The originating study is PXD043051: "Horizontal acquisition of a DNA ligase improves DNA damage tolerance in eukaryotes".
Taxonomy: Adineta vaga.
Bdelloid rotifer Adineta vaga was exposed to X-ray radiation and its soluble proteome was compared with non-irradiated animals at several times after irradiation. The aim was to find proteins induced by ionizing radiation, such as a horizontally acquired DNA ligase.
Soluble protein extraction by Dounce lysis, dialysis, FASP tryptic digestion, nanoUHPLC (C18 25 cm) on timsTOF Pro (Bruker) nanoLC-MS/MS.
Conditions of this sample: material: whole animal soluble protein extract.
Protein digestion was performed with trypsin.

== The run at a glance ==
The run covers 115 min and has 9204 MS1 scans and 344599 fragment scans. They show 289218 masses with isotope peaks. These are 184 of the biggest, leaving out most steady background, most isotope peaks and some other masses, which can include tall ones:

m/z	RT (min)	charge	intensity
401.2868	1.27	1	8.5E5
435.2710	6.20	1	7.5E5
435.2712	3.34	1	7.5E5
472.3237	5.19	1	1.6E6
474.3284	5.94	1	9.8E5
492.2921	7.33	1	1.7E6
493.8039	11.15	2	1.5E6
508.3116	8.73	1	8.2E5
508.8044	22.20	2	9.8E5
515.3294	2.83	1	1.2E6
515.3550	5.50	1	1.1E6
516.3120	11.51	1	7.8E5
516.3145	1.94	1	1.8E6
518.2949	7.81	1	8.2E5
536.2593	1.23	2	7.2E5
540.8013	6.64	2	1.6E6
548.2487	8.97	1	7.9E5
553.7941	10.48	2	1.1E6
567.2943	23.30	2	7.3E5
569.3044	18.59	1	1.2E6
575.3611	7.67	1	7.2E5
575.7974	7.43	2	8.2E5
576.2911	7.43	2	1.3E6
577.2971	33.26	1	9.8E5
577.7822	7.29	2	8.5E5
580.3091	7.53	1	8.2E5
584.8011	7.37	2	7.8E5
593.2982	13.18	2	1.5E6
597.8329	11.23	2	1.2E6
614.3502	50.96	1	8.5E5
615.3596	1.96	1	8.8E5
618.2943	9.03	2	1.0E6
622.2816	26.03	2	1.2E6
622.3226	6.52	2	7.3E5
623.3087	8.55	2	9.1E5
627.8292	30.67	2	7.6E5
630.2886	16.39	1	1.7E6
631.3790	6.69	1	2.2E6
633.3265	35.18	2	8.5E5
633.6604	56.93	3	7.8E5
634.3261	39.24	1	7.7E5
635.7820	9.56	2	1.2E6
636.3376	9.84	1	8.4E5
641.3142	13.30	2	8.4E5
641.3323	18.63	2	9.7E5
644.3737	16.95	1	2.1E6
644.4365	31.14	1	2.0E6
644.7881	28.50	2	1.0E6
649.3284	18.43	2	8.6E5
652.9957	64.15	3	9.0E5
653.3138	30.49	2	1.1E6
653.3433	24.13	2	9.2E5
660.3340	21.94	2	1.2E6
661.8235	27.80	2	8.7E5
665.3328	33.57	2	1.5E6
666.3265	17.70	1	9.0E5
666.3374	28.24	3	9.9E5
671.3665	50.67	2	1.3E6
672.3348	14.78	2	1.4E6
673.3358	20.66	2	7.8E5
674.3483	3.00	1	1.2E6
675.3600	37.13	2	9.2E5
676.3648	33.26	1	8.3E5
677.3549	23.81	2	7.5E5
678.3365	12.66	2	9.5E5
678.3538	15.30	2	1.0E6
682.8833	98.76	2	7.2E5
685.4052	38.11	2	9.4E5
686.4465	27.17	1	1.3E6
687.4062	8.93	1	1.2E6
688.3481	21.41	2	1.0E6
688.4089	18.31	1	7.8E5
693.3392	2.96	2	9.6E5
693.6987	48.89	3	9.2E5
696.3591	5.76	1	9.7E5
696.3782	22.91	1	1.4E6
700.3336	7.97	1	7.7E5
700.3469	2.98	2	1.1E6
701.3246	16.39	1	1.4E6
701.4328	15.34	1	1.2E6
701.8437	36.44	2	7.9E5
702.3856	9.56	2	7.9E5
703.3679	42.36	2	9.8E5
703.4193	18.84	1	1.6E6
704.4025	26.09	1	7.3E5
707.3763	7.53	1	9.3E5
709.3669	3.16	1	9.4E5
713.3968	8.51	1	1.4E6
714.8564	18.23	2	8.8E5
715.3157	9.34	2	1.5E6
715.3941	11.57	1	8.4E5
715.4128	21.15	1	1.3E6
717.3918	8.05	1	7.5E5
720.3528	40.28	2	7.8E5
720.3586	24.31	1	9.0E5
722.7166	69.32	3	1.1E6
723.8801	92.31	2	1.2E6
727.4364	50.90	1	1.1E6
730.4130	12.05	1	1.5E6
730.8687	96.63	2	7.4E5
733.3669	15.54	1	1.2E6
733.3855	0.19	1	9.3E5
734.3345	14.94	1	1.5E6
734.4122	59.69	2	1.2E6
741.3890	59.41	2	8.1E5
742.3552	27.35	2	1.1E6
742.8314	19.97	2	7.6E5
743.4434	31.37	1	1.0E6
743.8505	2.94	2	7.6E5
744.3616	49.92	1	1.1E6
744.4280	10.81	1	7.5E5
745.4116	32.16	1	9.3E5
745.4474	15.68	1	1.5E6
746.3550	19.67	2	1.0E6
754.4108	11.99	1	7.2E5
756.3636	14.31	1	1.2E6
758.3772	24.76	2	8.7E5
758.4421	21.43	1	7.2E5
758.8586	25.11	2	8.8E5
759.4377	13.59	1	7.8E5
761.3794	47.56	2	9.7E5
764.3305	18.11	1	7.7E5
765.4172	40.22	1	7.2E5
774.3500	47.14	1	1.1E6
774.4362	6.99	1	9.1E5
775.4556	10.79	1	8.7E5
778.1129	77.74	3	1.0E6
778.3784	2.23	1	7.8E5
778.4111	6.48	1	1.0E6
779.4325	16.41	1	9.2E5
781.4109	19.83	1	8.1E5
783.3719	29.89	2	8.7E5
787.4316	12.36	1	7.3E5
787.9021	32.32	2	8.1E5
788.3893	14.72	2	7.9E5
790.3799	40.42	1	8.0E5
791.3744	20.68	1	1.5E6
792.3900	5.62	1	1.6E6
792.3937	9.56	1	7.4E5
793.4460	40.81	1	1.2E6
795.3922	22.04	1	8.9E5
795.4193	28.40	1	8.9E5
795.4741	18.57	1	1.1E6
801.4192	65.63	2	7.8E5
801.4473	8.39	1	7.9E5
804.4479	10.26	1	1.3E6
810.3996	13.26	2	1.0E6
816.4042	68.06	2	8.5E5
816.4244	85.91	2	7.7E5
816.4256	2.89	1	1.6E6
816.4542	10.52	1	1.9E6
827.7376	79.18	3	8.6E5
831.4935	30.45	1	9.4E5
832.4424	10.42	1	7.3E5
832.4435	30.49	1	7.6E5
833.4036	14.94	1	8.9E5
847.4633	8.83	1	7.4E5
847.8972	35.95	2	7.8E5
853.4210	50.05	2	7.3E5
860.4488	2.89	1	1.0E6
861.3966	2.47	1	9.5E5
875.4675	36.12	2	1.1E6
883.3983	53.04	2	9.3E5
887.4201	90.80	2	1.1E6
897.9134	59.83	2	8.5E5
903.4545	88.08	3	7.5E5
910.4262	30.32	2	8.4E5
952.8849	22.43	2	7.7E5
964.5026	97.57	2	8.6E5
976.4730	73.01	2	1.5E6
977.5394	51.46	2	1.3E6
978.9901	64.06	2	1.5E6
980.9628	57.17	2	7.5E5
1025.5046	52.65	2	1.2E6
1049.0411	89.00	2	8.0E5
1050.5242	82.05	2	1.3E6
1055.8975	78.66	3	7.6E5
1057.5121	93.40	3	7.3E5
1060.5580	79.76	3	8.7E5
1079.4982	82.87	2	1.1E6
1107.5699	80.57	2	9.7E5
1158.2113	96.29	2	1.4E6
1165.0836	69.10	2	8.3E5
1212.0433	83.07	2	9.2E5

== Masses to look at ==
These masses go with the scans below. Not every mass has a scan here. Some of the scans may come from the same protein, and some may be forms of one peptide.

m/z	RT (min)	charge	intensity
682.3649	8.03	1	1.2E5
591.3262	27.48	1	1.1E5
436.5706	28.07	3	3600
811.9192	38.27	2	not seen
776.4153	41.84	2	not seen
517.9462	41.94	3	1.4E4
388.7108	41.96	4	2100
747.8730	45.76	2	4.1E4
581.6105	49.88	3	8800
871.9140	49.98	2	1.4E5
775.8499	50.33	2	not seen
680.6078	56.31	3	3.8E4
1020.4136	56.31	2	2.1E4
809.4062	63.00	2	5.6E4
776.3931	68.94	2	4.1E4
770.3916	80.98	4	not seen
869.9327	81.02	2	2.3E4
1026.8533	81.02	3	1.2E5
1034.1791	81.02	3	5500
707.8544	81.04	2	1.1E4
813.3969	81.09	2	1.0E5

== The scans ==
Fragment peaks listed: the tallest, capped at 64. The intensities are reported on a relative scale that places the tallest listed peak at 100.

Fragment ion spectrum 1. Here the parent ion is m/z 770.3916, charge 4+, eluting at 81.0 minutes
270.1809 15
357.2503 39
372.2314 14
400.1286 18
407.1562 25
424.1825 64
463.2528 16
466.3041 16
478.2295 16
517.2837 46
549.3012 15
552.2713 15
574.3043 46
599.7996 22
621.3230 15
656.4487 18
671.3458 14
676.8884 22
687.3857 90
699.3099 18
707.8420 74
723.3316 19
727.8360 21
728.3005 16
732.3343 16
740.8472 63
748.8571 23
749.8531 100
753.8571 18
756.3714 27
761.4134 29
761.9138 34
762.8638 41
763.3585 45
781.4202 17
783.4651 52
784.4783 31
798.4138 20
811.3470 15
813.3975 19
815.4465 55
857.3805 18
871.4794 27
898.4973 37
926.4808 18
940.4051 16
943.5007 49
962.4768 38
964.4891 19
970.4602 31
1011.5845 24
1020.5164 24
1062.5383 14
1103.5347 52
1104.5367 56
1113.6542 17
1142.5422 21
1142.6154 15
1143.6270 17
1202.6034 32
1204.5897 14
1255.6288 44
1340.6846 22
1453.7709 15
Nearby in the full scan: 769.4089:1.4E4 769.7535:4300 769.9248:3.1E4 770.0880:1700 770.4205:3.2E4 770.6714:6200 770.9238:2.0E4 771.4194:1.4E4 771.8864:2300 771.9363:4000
Call: VVATIGTIDHDFALPNPDVC[Carbamidomethyl]QQLGC[Carbamidomethyl]PLK (confidence 0.90)
Annotation: 270.1809 -> b3, 357.2503 -> y3, 424.1825 -> internal PNPD, 466.3041 -> b5-18, 517.2837 -> y4, 552.2713 -> y9^2, 574.3043 -> y5, 687.3857 -> y6, 707.8420 -> y12^2, 728.3005 -> internal PDVC[Carbamidomethyl]QQ, 798.4138 -> y7-17, 813.3975 -> y14^2, 815.4465 -> y7, 926.4808 -> y8-17, 943.5007 -> y8, 1103.5347 -> y9, 1104.5367 -> y9 13C, 1202.6034 -> y10, 1340.6846 -> b13, 1453.7709 -> b14

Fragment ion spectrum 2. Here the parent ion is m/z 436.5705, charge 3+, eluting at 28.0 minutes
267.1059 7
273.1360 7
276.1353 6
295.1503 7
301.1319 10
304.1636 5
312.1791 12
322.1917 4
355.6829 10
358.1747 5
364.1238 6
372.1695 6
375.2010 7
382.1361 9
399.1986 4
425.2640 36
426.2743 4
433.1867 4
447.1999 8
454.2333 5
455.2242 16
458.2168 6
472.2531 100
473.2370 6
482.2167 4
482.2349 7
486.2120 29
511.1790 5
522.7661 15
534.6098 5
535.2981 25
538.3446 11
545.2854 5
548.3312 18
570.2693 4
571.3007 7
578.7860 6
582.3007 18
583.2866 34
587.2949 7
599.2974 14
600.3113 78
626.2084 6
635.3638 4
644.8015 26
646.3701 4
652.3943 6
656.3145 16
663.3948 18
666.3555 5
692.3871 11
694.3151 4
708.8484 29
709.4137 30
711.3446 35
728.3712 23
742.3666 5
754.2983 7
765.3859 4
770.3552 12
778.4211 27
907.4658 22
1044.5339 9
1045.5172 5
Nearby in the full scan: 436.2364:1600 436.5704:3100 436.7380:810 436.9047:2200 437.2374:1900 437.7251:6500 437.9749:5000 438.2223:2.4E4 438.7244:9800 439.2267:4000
Call: HYAGGIGNILHR (confidence 0.99)
Annotation: 273.1360 -> a2, 295.1503 -> y2-17, 301.1319 -> b2, 312.1791 -> y2, 372.1695 -> b3, 425.2640 -> y3, 458.2168 -> a5, 486.2120 -> b5, 538.3446 -> y4, 571.3007 -> a6, 599.2974 -> b6, 635.3638 -> y5-17, 652.3943 -> y5, 656.3145 -> b7, 692.3871 -> y6-17, 709.4137 -> y6, 742.3666 -> a8, 770.3552 -> b8

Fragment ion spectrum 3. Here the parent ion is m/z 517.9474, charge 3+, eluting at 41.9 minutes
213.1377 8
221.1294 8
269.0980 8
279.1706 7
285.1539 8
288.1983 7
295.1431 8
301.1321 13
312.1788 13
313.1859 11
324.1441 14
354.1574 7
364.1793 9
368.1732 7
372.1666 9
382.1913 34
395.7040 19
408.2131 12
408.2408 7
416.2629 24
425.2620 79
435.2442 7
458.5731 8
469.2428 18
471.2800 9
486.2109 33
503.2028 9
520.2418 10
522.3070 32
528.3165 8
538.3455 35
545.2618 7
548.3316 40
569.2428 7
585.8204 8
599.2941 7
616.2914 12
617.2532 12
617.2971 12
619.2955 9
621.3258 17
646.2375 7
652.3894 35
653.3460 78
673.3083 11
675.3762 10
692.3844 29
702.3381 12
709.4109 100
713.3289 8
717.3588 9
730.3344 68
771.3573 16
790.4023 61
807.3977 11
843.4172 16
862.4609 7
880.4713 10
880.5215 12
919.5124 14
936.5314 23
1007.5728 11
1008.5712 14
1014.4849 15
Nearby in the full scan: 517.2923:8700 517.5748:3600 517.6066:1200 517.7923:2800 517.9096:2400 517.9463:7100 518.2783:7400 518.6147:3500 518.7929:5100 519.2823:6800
Relative to scan 2, the neutral mass is about 244.13 Da heavier. Recurring here: that scan's y2, y3, y4, y5 and y6. Shifted by that mass: scan 2's b3 to 616.2914 (b5 here), b5 to 730.3344 (b7 here), b6 to 843.4172 (b8 here), b8 to 1014.4849 (b10 here).
Call: LMHYAGGIGNILHR (confidence 0.99)
Annotation: 213.1377 -> y3^2, 285.1539 -> internal IGN, 301.1321 -> internal HY, 312.1788 -> y2, 364.1793 -> b3-18, 372.1666 -> internal HYA, 382.1913 -> b3, 408.2408 -> y3-17, 425.2620 -> y3, 538.3455 -> y4, 585.8204 -> y11^2, 616.2914 -> b5, 652.3894 -> y5, 673.3083 -> b6, 692.3844 -> y6-17, 702.3381 -> a7, 709.4109 -> y6, 730.3344 -> b7, 843.4172 -> b8, 919.5124 -> y9-17, 936.5314 -> y9, 1007.5728 -> y10, 1014.4849 -> b10

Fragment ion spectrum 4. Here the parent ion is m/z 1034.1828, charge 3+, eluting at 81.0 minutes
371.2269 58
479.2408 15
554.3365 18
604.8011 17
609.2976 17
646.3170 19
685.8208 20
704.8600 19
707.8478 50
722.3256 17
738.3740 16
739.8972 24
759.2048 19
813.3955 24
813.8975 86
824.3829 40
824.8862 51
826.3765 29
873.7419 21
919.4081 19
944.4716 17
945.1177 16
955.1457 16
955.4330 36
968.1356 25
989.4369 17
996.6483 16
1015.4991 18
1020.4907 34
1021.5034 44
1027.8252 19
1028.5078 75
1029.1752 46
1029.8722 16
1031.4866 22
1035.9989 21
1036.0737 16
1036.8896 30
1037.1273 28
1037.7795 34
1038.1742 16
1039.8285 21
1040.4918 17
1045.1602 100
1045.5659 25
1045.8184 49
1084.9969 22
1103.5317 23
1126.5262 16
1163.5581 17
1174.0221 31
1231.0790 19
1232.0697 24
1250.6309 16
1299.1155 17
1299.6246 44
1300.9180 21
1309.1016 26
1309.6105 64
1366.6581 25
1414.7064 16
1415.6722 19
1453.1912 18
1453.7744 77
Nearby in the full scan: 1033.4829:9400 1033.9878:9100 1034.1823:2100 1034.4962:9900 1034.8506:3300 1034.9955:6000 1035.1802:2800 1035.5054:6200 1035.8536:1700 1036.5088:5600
Call: unknown

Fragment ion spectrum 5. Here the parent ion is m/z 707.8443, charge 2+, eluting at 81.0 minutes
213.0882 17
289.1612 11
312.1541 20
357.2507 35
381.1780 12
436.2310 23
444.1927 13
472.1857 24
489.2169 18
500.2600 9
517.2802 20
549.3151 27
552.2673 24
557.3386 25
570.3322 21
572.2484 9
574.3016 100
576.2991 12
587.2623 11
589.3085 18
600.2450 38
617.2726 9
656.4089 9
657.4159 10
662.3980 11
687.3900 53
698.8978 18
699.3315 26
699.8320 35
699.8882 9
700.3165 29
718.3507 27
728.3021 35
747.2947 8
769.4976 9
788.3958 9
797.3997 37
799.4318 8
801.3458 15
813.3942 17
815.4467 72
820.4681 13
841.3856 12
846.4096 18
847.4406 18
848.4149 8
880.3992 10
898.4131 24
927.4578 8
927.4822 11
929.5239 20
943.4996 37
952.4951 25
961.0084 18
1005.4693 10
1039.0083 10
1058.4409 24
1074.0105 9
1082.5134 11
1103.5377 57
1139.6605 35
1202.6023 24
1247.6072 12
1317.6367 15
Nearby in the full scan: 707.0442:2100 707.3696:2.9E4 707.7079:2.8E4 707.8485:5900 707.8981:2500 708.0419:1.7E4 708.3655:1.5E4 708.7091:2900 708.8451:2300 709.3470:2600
Relative to scan 1, the neutral mass is about 1663.86 Da lighter. Shared peaks include scan 1's y4, y5, y6, y7, y8, y9, y9^2 and y10.
Call: PDVC[Carbamidomethyl]QQLGC[Carbamidomethyl]PLK (confidence 0.99)
Annotation: 213.0882 -> b2, 312.1541 -> b3, 357.2507 -> y3, 444.1927 -> a4, 472.1857 -> b4, 500.2600 -> y4-17, 517.2802 -> y4, 552.2673 -> y9^2, 572.2484 -> a5, 574.3016 -> y5, 600.2450 -> b5, 687.3900 -> y6, 699.3315 -> precursor-17^2, 699.8320 -> precursor-17^2 13C, 728.3021 -> b6, 813.3942 -> a7, 815.4467 -> y7, 841.3856 -> b7, 880.3992 -> b8-18, 898.4131 -> b8, 943.4996 -> y8, 1058.4409 -> b9, 1103.5377 -> y9, 1202.6023 -> y10, 1317.6367 -> y11

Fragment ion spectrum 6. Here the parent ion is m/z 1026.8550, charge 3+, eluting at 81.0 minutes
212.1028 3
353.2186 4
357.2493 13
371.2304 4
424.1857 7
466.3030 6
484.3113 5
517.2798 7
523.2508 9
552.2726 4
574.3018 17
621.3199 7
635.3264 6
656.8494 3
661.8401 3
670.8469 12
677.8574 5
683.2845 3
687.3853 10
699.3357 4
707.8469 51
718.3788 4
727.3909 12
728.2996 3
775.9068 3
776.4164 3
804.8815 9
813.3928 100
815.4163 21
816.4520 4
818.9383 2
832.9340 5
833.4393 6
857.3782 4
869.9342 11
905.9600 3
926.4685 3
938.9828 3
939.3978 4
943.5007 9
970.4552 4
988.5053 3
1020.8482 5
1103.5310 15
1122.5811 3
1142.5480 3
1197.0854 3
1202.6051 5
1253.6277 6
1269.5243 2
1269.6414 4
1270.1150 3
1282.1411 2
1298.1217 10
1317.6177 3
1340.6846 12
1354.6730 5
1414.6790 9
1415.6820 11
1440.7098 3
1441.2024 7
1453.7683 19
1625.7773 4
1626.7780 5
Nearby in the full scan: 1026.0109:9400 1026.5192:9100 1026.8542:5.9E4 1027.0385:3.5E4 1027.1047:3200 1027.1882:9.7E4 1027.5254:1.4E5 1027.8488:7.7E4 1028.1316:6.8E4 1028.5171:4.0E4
The same neutral mass as scan 1, at another charge and at about the same time. Shared peaks include that scan's y5, y6, y8, y9, y9^2, y10, y12^2 and y14^2.
Call: VVATIGTIDHDFALPNPDVC[Carbamidomethyl]QQLGC[Carbamidomethyl]PLK (confidence 0.99)
Annotation: 212.1028 -> internal PN, 353.2186 -> b4-18, 357.2493 -> y3, 371.2304 -> b4, 424.1857 -> internal PNPD, 466.3030 -> b5-18, 484.3113 -> b5, 517.2798 -> y4, 523.2508 -> internal PNPDV, 552.2726 -> y9^2, 574.3018 -> y5, 635.3264 -> b12^2, 661.8401 -> b13-18^2, 670.8469 -> b13^2, 683.2845 -> internal PNPDVC[Carbamidomethyl], 687.3853 -> y6, 699.3357 -> y12-17^2, 707.8469 -> y12^2, 718.3788 -> b14-18^2, 727.3909 -> b14^2, 728.2996 -> internal PDVC[Carbamidomethyl]QQ, 775.9068 -> b15^2, 804.8815 -> y14-17^2, 813.3928 -> y14^2, 832.9340 -> b16^2, 833.4393 -> b16^2 13C, 869.9342 -> y15^2, 926.4685 -> y8-17, 938.9828 -> b18^2, 943.5007 -> y8, 988.5053 -> b19^2, 1020.8482 -> precursor-18^3, 1103.5310 -> y9, 1122.5811 -> b11, 1202.6051 -> y10, 1269.6414 -> b12, 1298.1217 -> y23^2, 1317.6177 -> y11, 1340.6846 -> b13, 1354.6730 -> y24^2, 1414.6790 -> y12, 1415.6820 -> y12 13C, 1440.7098 -> y26^2, 1441.2024 -> y26^2 13C, 1453.7683 -> b14, 1625.7773 -> y14, 1626.7780 -> y14 13C

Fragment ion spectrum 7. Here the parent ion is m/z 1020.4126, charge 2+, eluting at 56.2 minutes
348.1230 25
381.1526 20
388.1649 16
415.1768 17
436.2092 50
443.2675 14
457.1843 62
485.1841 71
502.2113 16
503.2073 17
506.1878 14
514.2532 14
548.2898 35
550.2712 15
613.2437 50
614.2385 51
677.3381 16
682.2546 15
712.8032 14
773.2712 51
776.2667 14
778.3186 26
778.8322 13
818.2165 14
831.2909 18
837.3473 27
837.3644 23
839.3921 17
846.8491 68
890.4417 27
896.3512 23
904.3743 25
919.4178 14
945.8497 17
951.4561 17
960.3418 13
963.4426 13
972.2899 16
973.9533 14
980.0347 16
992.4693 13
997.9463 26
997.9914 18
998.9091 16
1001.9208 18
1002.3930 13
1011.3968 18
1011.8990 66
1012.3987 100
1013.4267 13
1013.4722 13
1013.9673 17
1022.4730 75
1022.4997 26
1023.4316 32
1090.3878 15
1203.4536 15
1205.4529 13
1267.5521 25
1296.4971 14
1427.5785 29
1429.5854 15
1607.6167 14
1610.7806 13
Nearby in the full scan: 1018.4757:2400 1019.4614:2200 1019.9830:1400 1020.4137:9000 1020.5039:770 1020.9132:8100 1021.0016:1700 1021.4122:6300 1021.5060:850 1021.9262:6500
Call: TMDHQC[Carbamidomethyl]GEMIC[Carbamidomethyl]ELMER (confidence 0.99)
Annotation: 348.1230 -> b3, 381.1526 -> internal DHQ, 485.1841 -> b4, 548.2898 -> y4, 613.2437 -> b5, 677.3381 -> y5, 682.2546 -> b11^2, 773.2712 -> b6, 778.3186 -> y12^2, 837.3644 -> y6, 846.8491 -> y13^2, 904.3743 -> y14^2, 1011.3968 -> precursor-18^2, 1011.8990 -> precursor-17^2, 1012.3987 -> precursor-17^2 13C, 1090.3878 -> b9, 1203.4536 -> b10, 1267.5521 -> y10, 1427.5785 -> y11

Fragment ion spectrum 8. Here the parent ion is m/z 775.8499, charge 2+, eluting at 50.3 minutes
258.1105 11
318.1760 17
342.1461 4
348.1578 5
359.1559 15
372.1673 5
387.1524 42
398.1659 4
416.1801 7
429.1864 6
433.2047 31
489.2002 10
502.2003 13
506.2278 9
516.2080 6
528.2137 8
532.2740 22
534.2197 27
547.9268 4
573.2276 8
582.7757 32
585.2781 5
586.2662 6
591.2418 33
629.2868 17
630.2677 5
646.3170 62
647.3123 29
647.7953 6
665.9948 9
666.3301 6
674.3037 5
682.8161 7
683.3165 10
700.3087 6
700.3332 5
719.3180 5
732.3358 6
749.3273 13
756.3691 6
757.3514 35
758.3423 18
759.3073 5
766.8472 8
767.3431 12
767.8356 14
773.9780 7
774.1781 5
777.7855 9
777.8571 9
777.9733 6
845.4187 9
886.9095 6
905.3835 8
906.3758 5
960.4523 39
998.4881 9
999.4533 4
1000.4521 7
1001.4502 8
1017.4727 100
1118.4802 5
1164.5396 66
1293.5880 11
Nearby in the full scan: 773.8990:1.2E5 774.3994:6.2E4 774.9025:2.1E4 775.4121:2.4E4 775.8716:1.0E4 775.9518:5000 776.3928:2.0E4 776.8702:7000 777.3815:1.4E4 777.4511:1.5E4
Call: DAAEFGWQNVDNGK (confidence 0.99)
Annotation: 258.1105 -> b3, 318.1760 -> y3, 348.1578 -> internal AEF, 359.1559 -> a4, 372.1673 -> internal GWQ, 387.1524 -> b4, 416.1801 -> y4-17, 429.1864 -> internal WQN, 433.2047 -> y4, 506.2278 -> a5, 516.2080 -> b5-18, 532.2740 -> y5, 534.2197 -> b5, 573.2276 -> b6-18, 582.7757 -> y10^2, 591.2418 -> b6, 629.2868 -> y6-17, 646.3170 -> y6, 674.3037 -> y12-17^2, 682.8161 -> y12^2, 683.3165 -> y12^2 13C, 756.3691 -> y7-18, 757.3514 -> y7-17, 759.3073 -> b7-18, 766.8472 -> precursor-18^2, 767.3431 -> precursor-17^2, 905.3835 -> b8, 960.4523 -> y8, 999.4533 -> y9-18, 1000.4521 -> y9-17, 1001.4502 -> y9-17 13C, 1017.4727 -> y9, 1118.4802 -> b10, 1164.5396 -> y10, 1293.5880 -> y11

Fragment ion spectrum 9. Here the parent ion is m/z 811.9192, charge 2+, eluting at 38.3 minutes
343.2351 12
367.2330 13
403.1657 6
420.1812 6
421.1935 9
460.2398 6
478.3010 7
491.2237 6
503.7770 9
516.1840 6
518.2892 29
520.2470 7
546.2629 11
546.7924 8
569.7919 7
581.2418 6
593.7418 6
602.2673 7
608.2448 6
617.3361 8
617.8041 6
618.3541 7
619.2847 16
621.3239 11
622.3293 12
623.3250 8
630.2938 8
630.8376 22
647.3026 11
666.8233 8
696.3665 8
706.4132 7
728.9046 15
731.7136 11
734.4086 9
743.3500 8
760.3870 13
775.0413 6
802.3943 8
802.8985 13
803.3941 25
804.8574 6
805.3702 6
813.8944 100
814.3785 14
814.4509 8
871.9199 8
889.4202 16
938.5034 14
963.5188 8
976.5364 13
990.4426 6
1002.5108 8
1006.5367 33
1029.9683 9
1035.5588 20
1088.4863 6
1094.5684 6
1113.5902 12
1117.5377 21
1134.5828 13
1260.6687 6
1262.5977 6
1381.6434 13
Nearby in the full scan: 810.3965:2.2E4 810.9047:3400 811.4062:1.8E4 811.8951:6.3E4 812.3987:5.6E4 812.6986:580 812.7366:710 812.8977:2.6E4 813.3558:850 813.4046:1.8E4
Call: KITYDIELQNEEK (confidence 0.70); else KITYDIEIQNEEK (confidence 0.30)
The sequence fits with Ile and with Leu.
Annotation, taking the likeliest candidate: 343.2351 -> b3, 621.3239 -> b5, 647.3026 -> y5, 706.4132 -> a6, 734.4086 -> b6, 743.3500 -> y6-17, 760.3870 -> y6, 803.3941 -> precursor-17^2, 889.4202 -> y7, 976.5364 -> b8, 1002.5108 -> y8, 1117.5377 -> y9, 1262.5977 -> y10-18, 1381.6434 -> y11

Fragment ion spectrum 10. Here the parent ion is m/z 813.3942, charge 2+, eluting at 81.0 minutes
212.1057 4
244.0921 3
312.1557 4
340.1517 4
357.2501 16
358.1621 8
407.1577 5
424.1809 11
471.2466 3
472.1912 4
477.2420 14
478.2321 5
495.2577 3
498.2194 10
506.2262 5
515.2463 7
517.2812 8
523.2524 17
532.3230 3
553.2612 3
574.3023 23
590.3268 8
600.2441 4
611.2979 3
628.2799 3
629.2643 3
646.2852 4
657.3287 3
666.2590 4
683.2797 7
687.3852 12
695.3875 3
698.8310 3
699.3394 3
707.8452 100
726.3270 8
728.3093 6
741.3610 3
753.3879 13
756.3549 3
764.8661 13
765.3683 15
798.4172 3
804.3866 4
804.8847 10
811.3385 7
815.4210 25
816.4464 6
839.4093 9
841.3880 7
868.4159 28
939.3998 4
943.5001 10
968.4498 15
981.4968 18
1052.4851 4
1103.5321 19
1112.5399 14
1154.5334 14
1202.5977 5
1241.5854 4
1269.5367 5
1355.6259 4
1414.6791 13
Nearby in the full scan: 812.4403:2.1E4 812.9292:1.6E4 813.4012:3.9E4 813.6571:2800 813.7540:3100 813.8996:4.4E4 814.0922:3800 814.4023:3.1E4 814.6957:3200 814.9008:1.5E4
Relative to scan 5, the neutral mass is about 211.10 Da heavier. Recurring here: scan 5's y3, y4, y5, y6, y8, y9 and y10. Shifted by that mass: scan 5's b2 to 424.1809 (b4 here), b3 to 523.2524 (b5 here), b4 to 683.2797 (b6 here), b5 to 811.3385 (b7 here), b6 to 939.3998 (b8 here).
Call: PNPDVC[Carbamidomethyl]QQLGC[Carbamidomethyl]PLK (confidence 0.99)
Annotation: 212.1057 -> b2, 312.1557 -> internal PDV, 357.2501 -> y3, 407.1577 -> b4-17, 424.1809 -> b4, 495.2577 -> a5, 506.2262 -> b5-17, 517.2812 -> y4, 523.2524 -> b5, 574.3023 -> y5, 600.2441 -> internal PDVC[Carbamidomethyl]Q, 666.2590 -> b6-17, 683.2797 -> b6, 687.3852 -> y6, 698.8310 -> y12-18^2, 699.3394 -> y12-17^2, 707.8452 -> y12^2, 756.3549 -> y13-17^2, 764.8661 -> y13^2, 765.3683 -> y13^2 13C, 798.4172 -> y7-17, 804.3866 -> precursor-18^2, 804.8847 -> precursor-17^2, 811.3385 -> b7, 939.3998 -> b8, 943.5001 -> y8, 1052.4851 -> b9, 1103.5321 -> y9, 1202.5977 -> y10, 1269.5367 -> b11, 1414.6791 -> y12

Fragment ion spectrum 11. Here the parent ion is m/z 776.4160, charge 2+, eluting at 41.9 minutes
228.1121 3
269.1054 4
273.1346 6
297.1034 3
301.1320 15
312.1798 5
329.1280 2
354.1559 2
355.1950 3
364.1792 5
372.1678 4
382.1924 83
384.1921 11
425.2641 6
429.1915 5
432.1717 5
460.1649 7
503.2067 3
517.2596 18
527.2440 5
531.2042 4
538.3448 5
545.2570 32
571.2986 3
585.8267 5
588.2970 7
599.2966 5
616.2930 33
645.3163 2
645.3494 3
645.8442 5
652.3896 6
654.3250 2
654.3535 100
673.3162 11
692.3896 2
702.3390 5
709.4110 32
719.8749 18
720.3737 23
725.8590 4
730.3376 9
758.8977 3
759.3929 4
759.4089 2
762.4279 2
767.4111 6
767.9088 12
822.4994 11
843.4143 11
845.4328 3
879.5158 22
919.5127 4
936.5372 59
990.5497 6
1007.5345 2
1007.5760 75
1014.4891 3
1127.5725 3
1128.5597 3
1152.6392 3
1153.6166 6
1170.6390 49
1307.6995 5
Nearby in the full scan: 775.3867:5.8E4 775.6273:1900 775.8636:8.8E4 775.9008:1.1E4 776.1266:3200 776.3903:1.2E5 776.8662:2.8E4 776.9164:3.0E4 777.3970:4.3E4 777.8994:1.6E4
The same neutral mass as scan 3, in a different charge state and at about the same time. Shared peaks include that scan's y2, y3, y4, y5, y6, y9, y10 and y11^2.
Call: LMHYAGGIGNILHR (confidence 0.99)
Annotation: 269.1054 -> internal MH, 273.1346 -> internal HY-28, 301.1320 -> internal HY, 312.1798 -> y2, 364.1792 -> b3-18, 372.1678 -> internal HYA, 382.1924 -> b3, 425.2641 -> y3, 429.1915 -> internal HYAG, 432.1717 -> internal MHY, 503.2067 -> internal MHYA, 517.2596 -> a4, 527.2440 -> b4-18, 538.3448 -> y4, 545.2570 -> b4, 585.8267 -> y11^2, 588.2970 -> a5, 616.2930 -> b5, 645.3163 -> a6, 645.8442 -> y12-17^2, 652.3896 -> y5, 654.3535 -> y12^2, 673.3162 -> b6, 692.3896 -> y6-17, 702.3390 -> a7, 709.4110 -> y6, 719.8749 -> y13^2, 720.3737 -> y13^2 13C, 730.3376 -> b7, 767.4111 -> precursor-18^2, 767.9088 -> precursor-17^2, 822.4994 -> y7, 843.4143 -> b8, 879.5158 -> y8, 919.5127 -> y9-17, 936.5372 -> y9, 990.5497 -> y10-17, 1007.5760 -> y10, 1014.4891 -> b10, 1127.5725 -> b11, 1153.6166 -> y11-17, 1170.6390 -> y11, 1307.6995 -> y12

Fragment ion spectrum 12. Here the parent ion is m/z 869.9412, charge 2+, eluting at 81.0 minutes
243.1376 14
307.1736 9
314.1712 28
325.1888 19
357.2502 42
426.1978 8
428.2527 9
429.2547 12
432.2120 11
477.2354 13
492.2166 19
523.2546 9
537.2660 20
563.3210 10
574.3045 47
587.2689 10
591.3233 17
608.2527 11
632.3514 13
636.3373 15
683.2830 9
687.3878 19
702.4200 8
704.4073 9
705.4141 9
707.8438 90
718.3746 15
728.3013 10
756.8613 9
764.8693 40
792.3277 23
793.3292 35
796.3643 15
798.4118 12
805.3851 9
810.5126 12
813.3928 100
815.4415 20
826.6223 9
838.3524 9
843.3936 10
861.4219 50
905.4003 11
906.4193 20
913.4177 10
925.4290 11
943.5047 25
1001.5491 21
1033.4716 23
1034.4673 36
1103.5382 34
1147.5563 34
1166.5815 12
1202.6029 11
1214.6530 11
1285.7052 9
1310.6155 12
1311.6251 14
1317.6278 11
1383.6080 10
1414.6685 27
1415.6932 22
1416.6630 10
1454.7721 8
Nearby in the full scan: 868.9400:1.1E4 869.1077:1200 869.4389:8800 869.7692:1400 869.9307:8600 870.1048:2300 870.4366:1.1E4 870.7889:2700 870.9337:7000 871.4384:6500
Relative to scan 10, this peptide measures about 113.09 Da heavier. Shared peaks include scan 10's y5, y6, y8, y9, y10, y12, y12^2 and y13^2. Moved by the same mass: that scan's b4 to 537.2660 (b5 here), b5 to 636.3373 (b6 here), b6 to 796.3643 (b7 here).
Call: LPNPDVC[Carbamidomethyl]QQLGC[Carbamidomethyl]PLK (confidence 0.99)
Annotation: 307.1736 -> b3-18, 325.1888 -> b3, 357.2502 -> y3, 426.1978 -> internal NPDV, 523.2546 -> internal PNPDV, 537.2660 -> b5, 574.3045 -> y5, 636.3373 -> b6, 683.2830 -> internal PNPDVC[Carbamidomethyl], 687.3878 -> y6, 707.8438 -> y12^2, 728.3013 -> internal PDVC[Carbamidomethyl]QQ, 764.8693 -> y13^2, 796.3643 -> b7, 798.4118 -> y7-17, 813.3928 -> y14^2, 815.4415 -> y7, 861.4219 -> precursor-17^2, 906.4193 -> b8-18, 943.5047 -> y8, 1034.4673 -> b9-18, 1103.5382 -> y9, 1147.5563 -> b10-18, 1202.6029 -> y10, 1317.6278 -> y11, 1414.6685 -> y12

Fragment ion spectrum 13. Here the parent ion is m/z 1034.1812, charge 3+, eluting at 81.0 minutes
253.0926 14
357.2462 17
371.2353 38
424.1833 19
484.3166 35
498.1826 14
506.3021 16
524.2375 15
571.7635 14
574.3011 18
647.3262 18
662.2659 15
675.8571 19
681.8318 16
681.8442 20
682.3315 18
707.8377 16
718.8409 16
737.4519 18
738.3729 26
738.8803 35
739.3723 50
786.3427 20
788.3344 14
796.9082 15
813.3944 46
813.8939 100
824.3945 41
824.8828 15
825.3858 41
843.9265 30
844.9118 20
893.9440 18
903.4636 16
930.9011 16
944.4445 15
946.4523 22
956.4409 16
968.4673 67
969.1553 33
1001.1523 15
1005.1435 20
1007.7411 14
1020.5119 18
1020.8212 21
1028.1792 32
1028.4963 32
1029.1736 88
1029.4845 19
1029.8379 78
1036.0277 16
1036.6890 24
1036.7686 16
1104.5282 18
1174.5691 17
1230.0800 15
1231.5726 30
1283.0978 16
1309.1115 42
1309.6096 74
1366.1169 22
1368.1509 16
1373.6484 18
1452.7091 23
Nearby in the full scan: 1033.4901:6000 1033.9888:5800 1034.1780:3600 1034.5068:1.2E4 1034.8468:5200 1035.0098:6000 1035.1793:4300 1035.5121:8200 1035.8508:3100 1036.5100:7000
Call: VVATIGTIDHDFALPNPDVC[Carbamidomethyl]QQLGC[Carbamidomethyl]PLK with a sodium ion in place of a proton (+21.982 Da) (unlocalised) (confidence 0.40)
Annotation: 357.2462 -> y3, 371.2353 -> b4, 424.1833 -> internal PNPD, 484.3166 -> b5, 574.3011 -> y5, 681.8318 -> b13^2, 682.3315 -> b13^2 13C, 707.8377 -> y12^2, 737.4519 -> b8-18, 738.3729 -> b14^2, 738.8803 -> b14^2 13C, 813.3944 -> y14^2, 843.9265 -> b16^2, 1001.1523 -> y27^3, 1028.1792 -> precursor-18^3, 1028.4963 -> precursor-17^3, 1230.0800 -> y21^2, 1309.1115 -> y23^2, 1309.6096 -> y23^2 13C

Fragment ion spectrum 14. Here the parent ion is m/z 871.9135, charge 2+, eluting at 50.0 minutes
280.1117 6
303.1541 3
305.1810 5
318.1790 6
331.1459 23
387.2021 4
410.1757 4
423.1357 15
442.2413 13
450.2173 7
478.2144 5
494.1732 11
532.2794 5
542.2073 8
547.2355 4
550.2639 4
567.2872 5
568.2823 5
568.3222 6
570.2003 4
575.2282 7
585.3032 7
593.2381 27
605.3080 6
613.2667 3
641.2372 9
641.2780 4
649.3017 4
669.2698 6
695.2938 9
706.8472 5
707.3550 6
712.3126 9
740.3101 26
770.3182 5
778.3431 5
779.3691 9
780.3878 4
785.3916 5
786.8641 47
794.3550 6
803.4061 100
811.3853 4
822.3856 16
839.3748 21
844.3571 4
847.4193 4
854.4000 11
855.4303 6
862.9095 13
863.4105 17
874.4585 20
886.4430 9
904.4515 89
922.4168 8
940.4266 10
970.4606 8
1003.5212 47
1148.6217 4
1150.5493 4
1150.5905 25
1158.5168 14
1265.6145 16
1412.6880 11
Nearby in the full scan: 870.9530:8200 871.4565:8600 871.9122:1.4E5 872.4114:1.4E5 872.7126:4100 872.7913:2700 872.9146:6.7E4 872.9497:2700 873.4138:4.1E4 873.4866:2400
Call: VAC[Carbamidomethyl]FDFVTPTYHGTK (confidence 0.99)
Annotation: 303.1541 -> a3, 305.1810 -> y3, 331.1459 -> b3, 423.1357 -> internal C[Carbamidomethyl]FD, 442.2413 -> y4, 450.2173 -> a4, 478.2144 -> b4, 494.1732 -> internal AC[Carbamidomethyl]FD, 567.2872 -> y10-17^2, 570.2003 -> internal C[Carbamidomethyl]FDF, 575.2282 -> b5-18, 593.2381 -> b5, 605.3080 -> y5, 706.8472 -> y12^2, 707.3550 -> y12^2 13C, 712.3126 -> a6, 740.3101 -> b6, 778.3431 -> y13-17^2, 785.3916 -> y7-18, 786.8641 -> y13^2, 803.4061 -> y7, 811.3853 -> a7, 822.3856 -> y14^2, 839.3748 -> b7, 862.9095 -> precursor-18^2, 863.4105 -> precursor-17^2, 886.4430 -> y8-18, 904.4515 -> y8, 922.4168 -> b8-18, 940.4266 -> b8, 1003.5212 -> y9, 1150.5905 -> y10, 1265.6145 -> y11, 1412.6880 -> y12

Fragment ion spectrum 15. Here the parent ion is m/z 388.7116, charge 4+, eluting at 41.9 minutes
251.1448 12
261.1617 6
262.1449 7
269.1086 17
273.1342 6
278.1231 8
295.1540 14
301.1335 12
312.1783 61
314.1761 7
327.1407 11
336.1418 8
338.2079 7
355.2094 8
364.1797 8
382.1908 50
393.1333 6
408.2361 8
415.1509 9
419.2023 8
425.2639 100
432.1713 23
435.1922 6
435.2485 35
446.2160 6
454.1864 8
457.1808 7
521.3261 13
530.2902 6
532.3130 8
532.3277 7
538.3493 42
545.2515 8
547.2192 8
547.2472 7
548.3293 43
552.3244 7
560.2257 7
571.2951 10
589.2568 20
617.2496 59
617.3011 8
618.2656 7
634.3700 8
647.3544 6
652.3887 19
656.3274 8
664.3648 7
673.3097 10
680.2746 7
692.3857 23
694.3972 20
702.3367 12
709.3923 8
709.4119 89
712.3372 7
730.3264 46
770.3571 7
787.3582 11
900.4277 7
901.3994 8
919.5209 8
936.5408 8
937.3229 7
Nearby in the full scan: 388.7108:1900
Same neutral mass as scan 11, in a different charge state and at about the same time. Recurring here: that scan's b6, b7, y2, y3, y4, y5, y6 and y9.
Call: LMHYAGGIGNILHR (confidence 0.99)
Annotation: 261.1617 -> y4-17^2, 269.1086 -> internal MH, 273.1342 -> b4^2, 295.1540 -> y2-17, 312.1783 -> y2, 355.2094 -> y6^2, 364.1797 -> b3-18, 382.1908 -> b3, 408.2361 -> y3-17, 425.2639 -> y3, 432.1713 -> internal MHY, 521.3261 -> y4-17, 538.3493 -> y4, 545.2515 -> b4, 652.3887 -> y5, 673.3097 -> b6, 692.3857 -> y6-17, 702.3367 -> a7, 709.4119 -> y6, 712.3372 -> b7-18, 730.3264 -> b7, 900.4277 -> b9, 919.5209 -> y9-17, 936.5408 -> y9

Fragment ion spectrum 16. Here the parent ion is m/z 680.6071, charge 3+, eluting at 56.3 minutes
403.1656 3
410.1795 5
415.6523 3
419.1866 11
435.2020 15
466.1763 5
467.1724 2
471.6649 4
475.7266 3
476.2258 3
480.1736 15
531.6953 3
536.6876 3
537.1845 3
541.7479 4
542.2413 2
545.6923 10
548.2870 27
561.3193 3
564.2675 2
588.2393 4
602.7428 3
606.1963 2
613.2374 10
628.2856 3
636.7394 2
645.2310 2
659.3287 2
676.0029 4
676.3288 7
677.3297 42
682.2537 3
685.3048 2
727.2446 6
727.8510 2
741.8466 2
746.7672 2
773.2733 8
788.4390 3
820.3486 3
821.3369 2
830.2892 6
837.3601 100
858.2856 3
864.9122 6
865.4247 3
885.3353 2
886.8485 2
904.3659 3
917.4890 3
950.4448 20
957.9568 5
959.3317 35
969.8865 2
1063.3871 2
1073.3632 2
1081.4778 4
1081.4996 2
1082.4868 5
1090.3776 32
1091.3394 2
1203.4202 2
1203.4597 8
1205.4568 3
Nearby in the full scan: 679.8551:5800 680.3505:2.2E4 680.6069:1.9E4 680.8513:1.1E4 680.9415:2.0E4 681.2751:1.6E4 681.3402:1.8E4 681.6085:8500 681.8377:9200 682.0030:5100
Same neutral mass as scan 7, in a different charge state and at about the same time. Shared peaks include that scan's b6, b9, b10, b11^2, y4, y5, y6 and y14^2.
Call: TMDHQC[Carbamidomethyl]GEMIC[Carbamidomethyl]ELMER (confidence 0.99)
Annotation: 403.1656 -> internal IC[Carbamidomethyl]E, 410.1795 -> y6-18^2, 415.6523 -> b7^2, 419.1866 -> y6^2, 435.2020 -> y3, 467.1724 -> b4-18, 475.7266 -> y7^2, 476.2258 -> y7^2 13C, 480.1736 -> b8^2, 536.6876 -> b9-18^2, 537.1845 -> b9-17^2, 545.6923 -> b9^2, 548.2870 -> y4, 613.2374 -> b5, 677.3297 -> y5, 682.2537 -> b11^2, 746.7672 -> b12^2, 773.2733 -> b6, 830.2892 -> b7, 837.3601 -> y6, 904.3659 -> y14^2, 950.4448 -> y7, 959.3317 -> b8, 969.8865 -> y15^2, 1081.4778 -> y8, 1082.4868 -> y8 13C, 1090.3776 -> b9, 1203.4597 -> b10

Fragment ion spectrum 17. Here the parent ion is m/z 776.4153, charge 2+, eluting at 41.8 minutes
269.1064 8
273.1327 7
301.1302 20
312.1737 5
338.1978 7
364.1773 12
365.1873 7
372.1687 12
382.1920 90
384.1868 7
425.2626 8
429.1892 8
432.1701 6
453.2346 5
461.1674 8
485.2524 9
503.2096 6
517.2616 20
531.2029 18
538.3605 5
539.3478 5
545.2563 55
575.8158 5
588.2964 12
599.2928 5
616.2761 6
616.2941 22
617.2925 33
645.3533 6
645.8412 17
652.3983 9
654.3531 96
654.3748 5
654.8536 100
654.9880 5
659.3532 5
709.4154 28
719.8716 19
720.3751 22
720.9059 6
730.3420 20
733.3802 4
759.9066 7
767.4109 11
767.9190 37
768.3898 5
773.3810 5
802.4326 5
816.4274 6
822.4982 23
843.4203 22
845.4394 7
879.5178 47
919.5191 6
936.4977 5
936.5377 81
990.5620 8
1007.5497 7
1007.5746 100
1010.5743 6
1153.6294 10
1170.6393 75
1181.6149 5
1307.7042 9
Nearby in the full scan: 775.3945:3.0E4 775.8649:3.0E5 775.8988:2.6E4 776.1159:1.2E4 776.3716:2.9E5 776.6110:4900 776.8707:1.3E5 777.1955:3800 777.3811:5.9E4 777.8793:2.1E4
Same neutral mass as scan 15, at another charge and at about the same time. Recurring here: that scan's b3, b4, b7, y2, y3, y5, y6 and y9.
Call: LMHYAGGIGNILHR (confidence 0.99)
Annotation: 269.1064 -> internal MH, 273.1327 -> internal HY-28, 301.1302 -> internal HY, 312.1737 -> y2, 364.1773 -> b3-18, 372.1687 -> internal HYA, 382.1920 -> b3, 425.2626 -> y3, 429.1892 -> internal HYAG, 432.1701 -> internal MHY, 503.2096 -> internal MHYA, 517.2616 -> a4, 545.2563 -> b4, 588.2964 -> a5, 616.2941 -> b5, 645.8412 -> y12-17^2, 652.3983 -> y5, 654.3531 -> y12^2, 654.8536 -> y12^2 13C, 709.4154 -> y6, 719.8716 -> y13^2, 720.3751 -> y13^2 13C, 730.3420 -> b7, 767.4109 -> precursor-18^2, 822.4982 -> y7, 843.4203 -> b8, 879.5178 -> y8, 919.5191 -> y9-17, 936.5377 -> y9, 990.5620 -> y10-17, 1007.5746 -> y10, 1153.6294 -> y11-17, 1170.6393 -> y11, 1307.7042 -> y12

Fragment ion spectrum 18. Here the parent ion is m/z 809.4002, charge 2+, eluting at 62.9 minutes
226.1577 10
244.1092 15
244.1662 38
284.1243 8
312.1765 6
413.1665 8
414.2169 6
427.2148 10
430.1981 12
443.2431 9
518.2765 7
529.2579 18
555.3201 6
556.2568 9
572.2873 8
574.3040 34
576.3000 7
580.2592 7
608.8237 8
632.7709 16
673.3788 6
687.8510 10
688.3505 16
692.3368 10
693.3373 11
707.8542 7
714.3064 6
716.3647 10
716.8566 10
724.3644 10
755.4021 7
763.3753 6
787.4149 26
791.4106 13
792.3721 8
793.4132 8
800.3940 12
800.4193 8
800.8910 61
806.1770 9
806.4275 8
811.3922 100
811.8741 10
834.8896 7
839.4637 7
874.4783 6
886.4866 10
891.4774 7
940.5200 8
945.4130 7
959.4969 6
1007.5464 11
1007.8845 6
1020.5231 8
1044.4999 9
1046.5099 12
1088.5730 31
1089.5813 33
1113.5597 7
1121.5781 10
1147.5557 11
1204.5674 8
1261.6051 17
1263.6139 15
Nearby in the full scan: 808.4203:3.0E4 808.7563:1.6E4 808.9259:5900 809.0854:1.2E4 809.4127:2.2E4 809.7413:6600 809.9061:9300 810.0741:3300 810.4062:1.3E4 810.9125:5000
Call: WGLGGTC[Carbamidomethyl]VNVGC[Propionamide]VPK (confidence 0.70)
Annotation: 226.1577 -> y2-18, 244.1092 -> b2, 244.1662 -> y2, 414.2169 -> b4, 572.2873 -> b6, 574.3040 -> y5, 673.3788 -> y6, 687.8510 -> y13^2, 688.3505 -> y13^2 13C, 707.8542 -> y14-17^2, 714.3064 -> b7-18, 716.3647 -> y14^2, 787.4149 -> y7, 800.3940 -> precursor-18^2, 800.8910 -> precursor-17^2, 886.4866 -> y8, 945.4130 -> b9, 1044.4999 -> b10, 1046.5099 -> y9, 1147.5557 -> y10, 1204.5674 -> y11, 1261.6051 -> y12

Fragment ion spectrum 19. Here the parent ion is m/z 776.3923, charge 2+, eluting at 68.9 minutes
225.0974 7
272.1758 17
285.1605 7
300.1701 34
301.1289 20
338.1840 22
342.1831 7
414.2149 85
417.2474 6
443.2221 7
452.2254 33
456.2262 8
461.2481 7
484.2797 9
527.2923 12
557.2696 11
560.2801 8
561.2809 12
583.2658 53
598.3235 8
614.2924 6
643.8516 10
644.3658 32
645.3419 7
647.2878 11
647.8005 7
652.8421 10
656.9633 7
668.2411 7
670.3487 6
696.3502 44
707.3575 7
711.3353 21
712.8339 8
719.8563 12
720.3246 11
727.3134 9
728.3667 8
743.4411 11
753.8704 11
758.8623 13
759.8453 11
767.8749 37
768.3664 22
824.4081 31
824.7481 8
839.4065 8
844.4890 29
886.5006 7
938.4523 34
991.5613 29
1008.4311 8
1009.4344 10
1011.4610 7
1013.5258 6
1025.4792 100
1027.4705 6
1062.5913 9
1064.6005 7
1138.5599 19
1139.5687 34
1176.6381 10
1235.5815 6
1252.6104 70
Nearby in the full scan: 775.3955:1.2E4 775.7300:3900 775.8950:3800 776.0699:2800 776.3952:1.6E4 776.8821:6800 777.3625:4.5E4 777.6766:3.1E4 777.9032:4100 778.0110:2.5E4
Call: LWNLSNQLMNYR (confidence 0.99)
Annotation: 272.1758 -> a2, 300.1701 -> b2, 301.1289 -> internal WN, 338.1840 -> y2, 414.2149 -> b3, 443.2221 -> internal LSNQ, 452.2254 -> y3, 527.2923 -> b4, 561.2809 -> y9-17^2, 583.2658 -> y4, 696.3502 -> y5, 711.3353 -> b6-17, 719.8563 -> y11^2, 728.3667 -> b6, 767.8749 -> precursor-17^2, 824.4081 -> y6, 839.4065 -> b7-17, 938.4523 -> y7, 1025.4792 -> y8, 1138.5599 -> y9, 1235.5815 -> y10-17, 1252.6104 -> y10

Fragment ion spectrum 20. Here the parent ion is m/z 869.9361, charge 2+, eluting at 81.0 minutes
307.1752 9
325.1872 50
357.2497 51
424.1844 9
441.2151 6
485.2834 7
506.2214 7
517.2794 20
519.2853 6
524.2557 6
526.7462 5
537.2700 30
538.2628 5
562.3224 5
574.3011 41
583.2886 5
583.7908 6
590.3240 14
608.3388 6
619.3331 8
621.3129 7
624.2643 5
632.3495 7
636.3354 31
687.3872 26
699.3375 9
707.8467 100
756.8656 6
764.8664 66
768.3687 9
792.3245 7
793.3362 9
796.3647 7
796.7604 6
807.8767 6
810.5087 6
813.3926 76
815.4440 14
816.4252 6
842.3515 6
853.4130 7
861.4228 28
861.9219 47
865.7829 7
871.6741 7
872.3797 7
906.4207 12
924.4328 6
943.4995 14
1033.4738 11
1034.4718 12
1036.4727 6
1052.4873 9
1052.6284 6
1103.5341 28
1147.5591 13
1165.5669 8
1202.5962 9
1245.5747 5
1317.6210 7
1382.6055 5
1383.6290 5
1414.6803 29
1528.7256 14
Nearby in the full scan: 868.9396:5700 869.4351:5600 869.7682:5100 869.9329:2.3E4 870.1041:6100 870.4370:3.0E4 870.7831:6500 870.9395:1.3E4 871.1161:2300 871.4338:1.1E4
Same precursor as scan 12 and at about the same time. Shared peaks include that scan's y8, y9, y10, y11, y12, y12^2, y13^2 and y14^2.
Call: LPNPDVC[Carbamidomethyl]QQLGC[Carbamidomethyl]PLK (confidence 0.99)
Annotation: 307.1752 -> b3-18, 325.1872 -> b3, 357.2497 -> y3, 424.1844 -> internal PNPD, 517.2794 -> y4, 537.2700 -> b5, 574.3011 -> y5, 608.3388 -> a6, 636.3354 -> b6, 687.3872 -> y6, 699.3375 -> y12-17^2, 707.8467 -> y12^2, 764.8664 -> y13^2, 768.3687 -> a7, 796.3647 -> b7, 813.3926 -> y14^2, 815.4440 -> y7, 861.4228 -> precursor-17^2, 861.9219 -> precursor-17^2 13C, 906.4207 -> b8-18, 924.4328 -> b8, 943.4995 -> y8, 1034.4718 -> b9-18, 1052.4873 -> b9, 1103.5341 -> y9, 1147.5591 -> b10-18, 1165.5669 -> b10, 1202.5962 -> y10, 1317.6210 -> y11, 1414.6803 -> y12, 1528.7256 -> y13

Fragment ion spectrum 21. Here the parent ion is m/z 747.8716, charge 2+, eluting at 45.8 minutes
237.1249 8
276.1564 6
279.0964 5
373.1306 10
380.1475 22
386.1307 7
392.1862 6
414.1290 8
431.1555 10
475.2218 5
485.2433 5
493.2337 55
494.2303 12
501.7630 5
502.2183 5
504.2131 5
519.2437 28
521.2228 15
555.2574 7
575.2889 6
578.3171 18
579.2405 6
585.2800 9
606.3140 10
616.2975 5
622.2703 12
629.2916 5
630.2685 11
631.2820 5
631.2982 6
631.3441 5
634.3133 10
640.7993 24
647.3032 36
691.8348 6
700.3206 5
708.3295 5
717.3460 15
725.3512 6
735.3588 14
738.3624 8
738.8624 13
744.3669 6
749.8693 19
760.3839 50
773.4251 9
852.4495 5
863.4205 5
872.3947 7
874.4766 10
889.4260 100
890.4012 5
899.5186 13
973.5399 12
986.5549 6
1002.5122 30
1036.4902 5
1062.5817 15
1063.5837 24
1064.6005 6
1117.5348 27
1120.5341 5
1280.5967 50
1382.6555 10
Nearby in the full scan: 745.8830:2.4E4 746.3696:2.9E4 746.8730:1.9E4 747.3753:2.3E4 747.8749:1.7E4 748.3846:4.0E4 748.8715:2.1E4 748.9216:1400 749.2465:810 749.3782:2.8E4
Call: ITYDIEIQNEEK (confidence 0.65); else ITYDIELQNEEK (confidence 0.35)
The sequence fits with Ile and with Leu.
Annotation, taking the likeliest candidate: 276.1564 -> y2, 279.0964 -> internal YD, 380.1475 -> internal TYD, 475.2218 -> b4-18, 493.2337 -> b4, 501.7630 -> y8^2, 502.2183 -> y4-17, 519.2437 -> y4, 521.2228 -> internal YDIE, 578.3171 -> a5, 606.3140 -> b5, 629.2916 -> y5-18, 630.2685 -> y5-17, 640.7993 -> y10^2, 647.3032 -> y5, 717.3460 -> b6-18, 735.3588 -> b6, 738.8624 -> precursor-18^2, 760.3839 -> y6, 872.3947 -> y7-17, 889.4260 -> y7, 1002.5122 -> y8, 1117.5348 -> y9, 1280.5967 -> y10

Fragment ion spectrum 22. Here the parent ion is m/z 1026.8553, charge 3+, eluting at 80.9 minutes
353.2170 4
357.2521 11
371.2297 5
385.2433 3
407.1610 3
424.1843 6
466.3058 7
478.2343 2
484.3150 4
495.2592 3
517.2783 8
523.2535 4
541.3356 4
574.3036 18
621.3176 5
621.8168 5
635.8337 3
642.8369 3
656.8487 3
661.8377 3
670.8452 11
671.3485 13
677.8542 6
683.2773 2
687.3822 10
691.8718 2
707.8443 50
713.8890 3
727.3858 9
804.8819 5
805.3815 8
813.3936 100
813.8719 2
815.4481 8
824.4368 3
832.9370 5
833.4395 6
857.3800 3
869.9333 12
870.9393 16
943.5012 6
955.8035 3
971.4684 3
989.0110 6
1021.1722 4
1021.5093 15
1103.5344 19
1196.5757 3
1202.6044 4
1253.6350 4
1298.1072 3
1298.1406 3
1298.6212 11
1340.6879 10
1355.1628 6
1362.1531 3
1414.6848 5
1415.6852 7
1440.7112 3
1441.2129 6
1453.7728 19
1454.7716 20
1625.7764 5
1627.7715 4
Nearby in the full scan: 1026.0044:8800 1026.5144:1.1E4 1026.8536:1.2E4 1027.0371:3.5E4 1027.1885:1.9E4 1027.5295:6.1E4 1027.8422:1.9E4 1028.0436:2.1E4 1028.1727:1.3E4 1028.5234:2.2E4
Same precursor as scan 6 and at about the same time. The peaks in common include that scan's y10, y12, y12^2, y14, y14^2, y15^2, y23^2 and y26^2.
Call: VVATIGTIDHDFALPNPDVC[Carbamidomethyl]QQLGC[Carbamidomethyl]PLK (confidence 0.99)
Annotation: 353.2170 -> b4-18, 357.2521 -> y3, 371.2297 -> b4, 385.2433 -> internal VATI, 424.1843 -> internal PNPD, 466.3058 -> b5-18, 484.3150 -> b5, 517.2783 -> y4, 523.2535 -> internal PNPDV, 541.3356 -> b6, 574.3036 -> y5, 661.8377 -> b13-18^2, 670.8452 -> b13^2, 671.3485 -> b13^2 13C, 687.3822 -> y6, 707.8443 -> y12^2, 727.3858 -> b14^2, 804.8819 -> y14-17^2, 805.3815 -> y14-17^2 13C, 813.3936 -> y14^2, 815.4481 -> y7, 832.9370 -> b16^2, 833.4395 -> b16^2 13C, 869.9333 -> y15^2, 943.5012 -> y8, 1021.1722 -> precursor-17^3, 1021.5093 -> precursor-17^3 13C, 1103.5344 -> y9, 1196.5757 -> b22^2, 1202.6044 -> y10, 1298.1072 -> y23^2, 1340.6879 -> b13, 1414.6848 -> y12, 1415.6852 -> y12 13C, 1440.7112 -> y26^2, 1441.2129 -> y26^2 13C, 1453.7728 -> b14, 1454.7716 -> b14 13C, 1625.7764 -> y14

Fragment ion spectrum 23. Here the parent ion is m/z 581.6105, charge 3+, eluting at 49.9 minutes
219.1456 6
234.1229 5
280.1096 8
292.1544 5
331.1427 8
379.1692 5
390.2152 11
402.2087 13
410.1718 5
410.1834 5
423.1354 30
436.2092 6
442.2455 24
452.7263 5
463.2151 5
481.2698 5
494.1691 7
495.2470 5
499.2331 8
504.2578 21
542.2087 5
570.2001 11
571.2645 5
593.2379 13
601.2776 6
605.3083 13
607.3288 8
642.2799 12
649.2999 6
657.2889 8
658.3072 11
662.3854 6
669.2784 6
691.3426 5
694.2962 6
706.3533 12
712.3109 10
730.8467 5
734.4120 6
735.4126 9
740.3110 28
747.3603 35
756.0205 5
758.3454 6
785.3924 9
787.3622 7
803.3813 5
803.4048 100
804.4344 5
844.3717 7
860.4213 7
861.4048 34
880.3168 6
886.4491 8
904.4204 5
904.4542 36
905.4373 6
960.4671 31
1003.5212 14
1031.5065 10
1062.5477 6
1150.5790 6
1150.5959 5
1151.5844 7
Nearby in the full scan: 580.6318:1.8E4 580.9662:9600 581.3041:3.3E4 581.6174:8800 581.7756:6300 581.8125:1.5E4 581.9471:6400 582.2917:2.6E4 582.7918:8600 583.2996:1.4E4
The same neutral mass as scan 14, in a different charge state and at about the same time. The peaks in common include scan 14's b5, b6, y4, y5, y7, y8, y9 and y10.
Call: VAC[Carbamidomethyl]FDFVTPTYHGTK (confidence 0.99)
Annotation: 331.1427 -> b3, 402.2087 -> y7^2, 410.1718 -> internal FDF, 423.1354 -> internal C[Carbamidomethyl]FD, 442.2455 -> y4, 452.7263 -> y8^2, 494.1691 -> internal AC[Carbamidomethyl]FD, 499.2331 -> internal PTYH, 570.2001 -> internal C[Carbamidomethyl]FDF, 593.2379 -> b5, 605.3083 -> y5, 706.3533 -> y6, 712.3109 -> a6, 740.3110 -> b6, 785.3924 -> y7-18, 803.4048 -> y7, 886.4491 -> y8-18, 904.4542 -> y8, 1003.5212 -> y9, 1150.5959 -> y10

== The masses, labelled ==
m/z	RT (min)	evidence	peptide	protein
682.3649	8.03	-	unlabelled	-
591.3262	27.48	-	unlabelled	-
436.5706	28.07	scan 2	HYAGGIGNILHR	a variant or close relative of thioredoxin-disulfide reductase (NADPH) (A0A813XFU9)
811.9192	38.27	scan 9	KITYDIELQNEEK (I or L uncertain)	a variant or close relative of thioredoxin-disulfide reductase (NADPH) (A0A813XFU9)
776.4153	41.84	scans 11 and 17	LMHYAGGIGNILHR	a variant or close relative of thioredoxin-disulfide reductase (NADPH) (A0A813XFU9)
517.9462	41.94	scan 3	LMHYAGGIGNILHR	a variant or close relative of thioredoxin-disulfide reductase (NADPH) (A0A813XFU9)
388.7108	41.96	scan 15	LMHYAGGIGNILHR	a variant or close relative of thioredoxin-disulfide reductase (NADPH) (A0A813XFU9)
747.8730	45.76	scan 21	ITYDIEIQNEEK (I or L uncertain)	a variant or close relative of thioredoxin-disulfide reductase (NADPH) (A0A813XFU9)
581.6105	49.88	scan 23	VAC[Carbamidomethyl]FDFVTPTYHGTK	thioredoxin-disulfide reductase (NADPH) (A0A813XFU9)
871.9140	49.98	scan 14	VAC[Carbamidomethyl]FDFVTPTYHGTK	thioredoxin-disulfide reductase (NADPH) (A0A813XFU9)
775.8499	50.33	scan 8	DAAEFGWQNVDNGK	thioredoxin-disulfide reductase (NADPH) (A0A813XFU9)
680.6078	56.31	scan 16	TMDHQC[Carbamidomethyl]GEMIC[Carbamidomethyl]ELMER	a variant or close relative of thioredoxin-disulfide reductase (NADPH) (A0A813XFU9)
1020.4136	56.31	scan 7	TMDHQC[Carbamidomethyl]GEMIC[Carbamidomethyl]ELMER	a variant or close relative of thioredoxin-disulfide reductase (NADPH) (A0A813XFU9)
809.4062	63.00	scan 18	WGLGGTC[Carbamidomethyl]VNVGC[Propionamide]VPK (uncertain)	thioredoxin-disulfide reductase (NADPH) (A0A813XFU9), if the peptide is right
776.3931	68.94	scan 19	LWNLSNQLMNYR	a variant or close relative of thioredoxin-disulfide reductase (NADPH) (A0A813XFU9)
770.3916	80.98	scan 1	VVATIGTIDHDFALPNPDVC[Carbamidomethyl]QQLGC[Carbamidomethyl]PLK	MD-2-related lipid-recognition domain-containing protein (A0A813UFA5)
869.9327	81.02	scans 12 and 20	LPNPDVC[Carbamidomethyl]QQLGC[Carbamidomethyl]PLK	MD-2-related lipid-recognition domain-containing protein (A0A813UFA5)
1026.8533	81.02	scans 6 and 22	VVATIGTIDHDFALPNPDVC[Carbamidomethyl]QQLGC[Carbamidomethyl]PLK	MD-2-related lipid-recognition domain-containing protein (A0A813UFA5)
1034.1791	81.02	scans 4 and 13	VVATIGTIDHDFALPNPDVC[Carbamidomethyl]QQLGC[Carbamidomethyl]PLK with a sodium ion in place of a proton (+21.982 Da); the site is not settled (only a guess)	MD-2-related lipid-recognition domain-containing protein (A0A813UFA5), if the peptide is right
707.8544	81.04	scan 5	PDVC[Carbamidomethyl]QQLGC[Carbamidomethyl]PLK	MD-2-related lipid-recognition domain-containing protein (A0A813UFA5)
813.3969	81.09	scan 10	PNPDVC[Carbamidomethyl]QQLGC[Carbamidomethyl]PLK	MD-2-related lipid-recognition domain-containing protein (A0A813UFA5)

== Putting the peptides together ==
- Scans 1, 5, 6, 10, 12, 20 and 22: 4 peptides of MD-2-related lipid-recognition domain-containing protein (EDS130_LOCUS6048, A0A813UFA5, Adineta ricciae). These scans cover residues 105-132 of its 185 residues. Scan 13 may belong here too.
- Scans 2, 3, 7, 8, 9, 11, 14, 15, 16, 17, 19, 21 and 23: 8 peptides of thioredoxin-disulfide reductase (NADPH) (EDS130_LOCUS8127, A0A813XFU9, Adineta ricciae) or of its close relatives. Scan 18 may belong here too.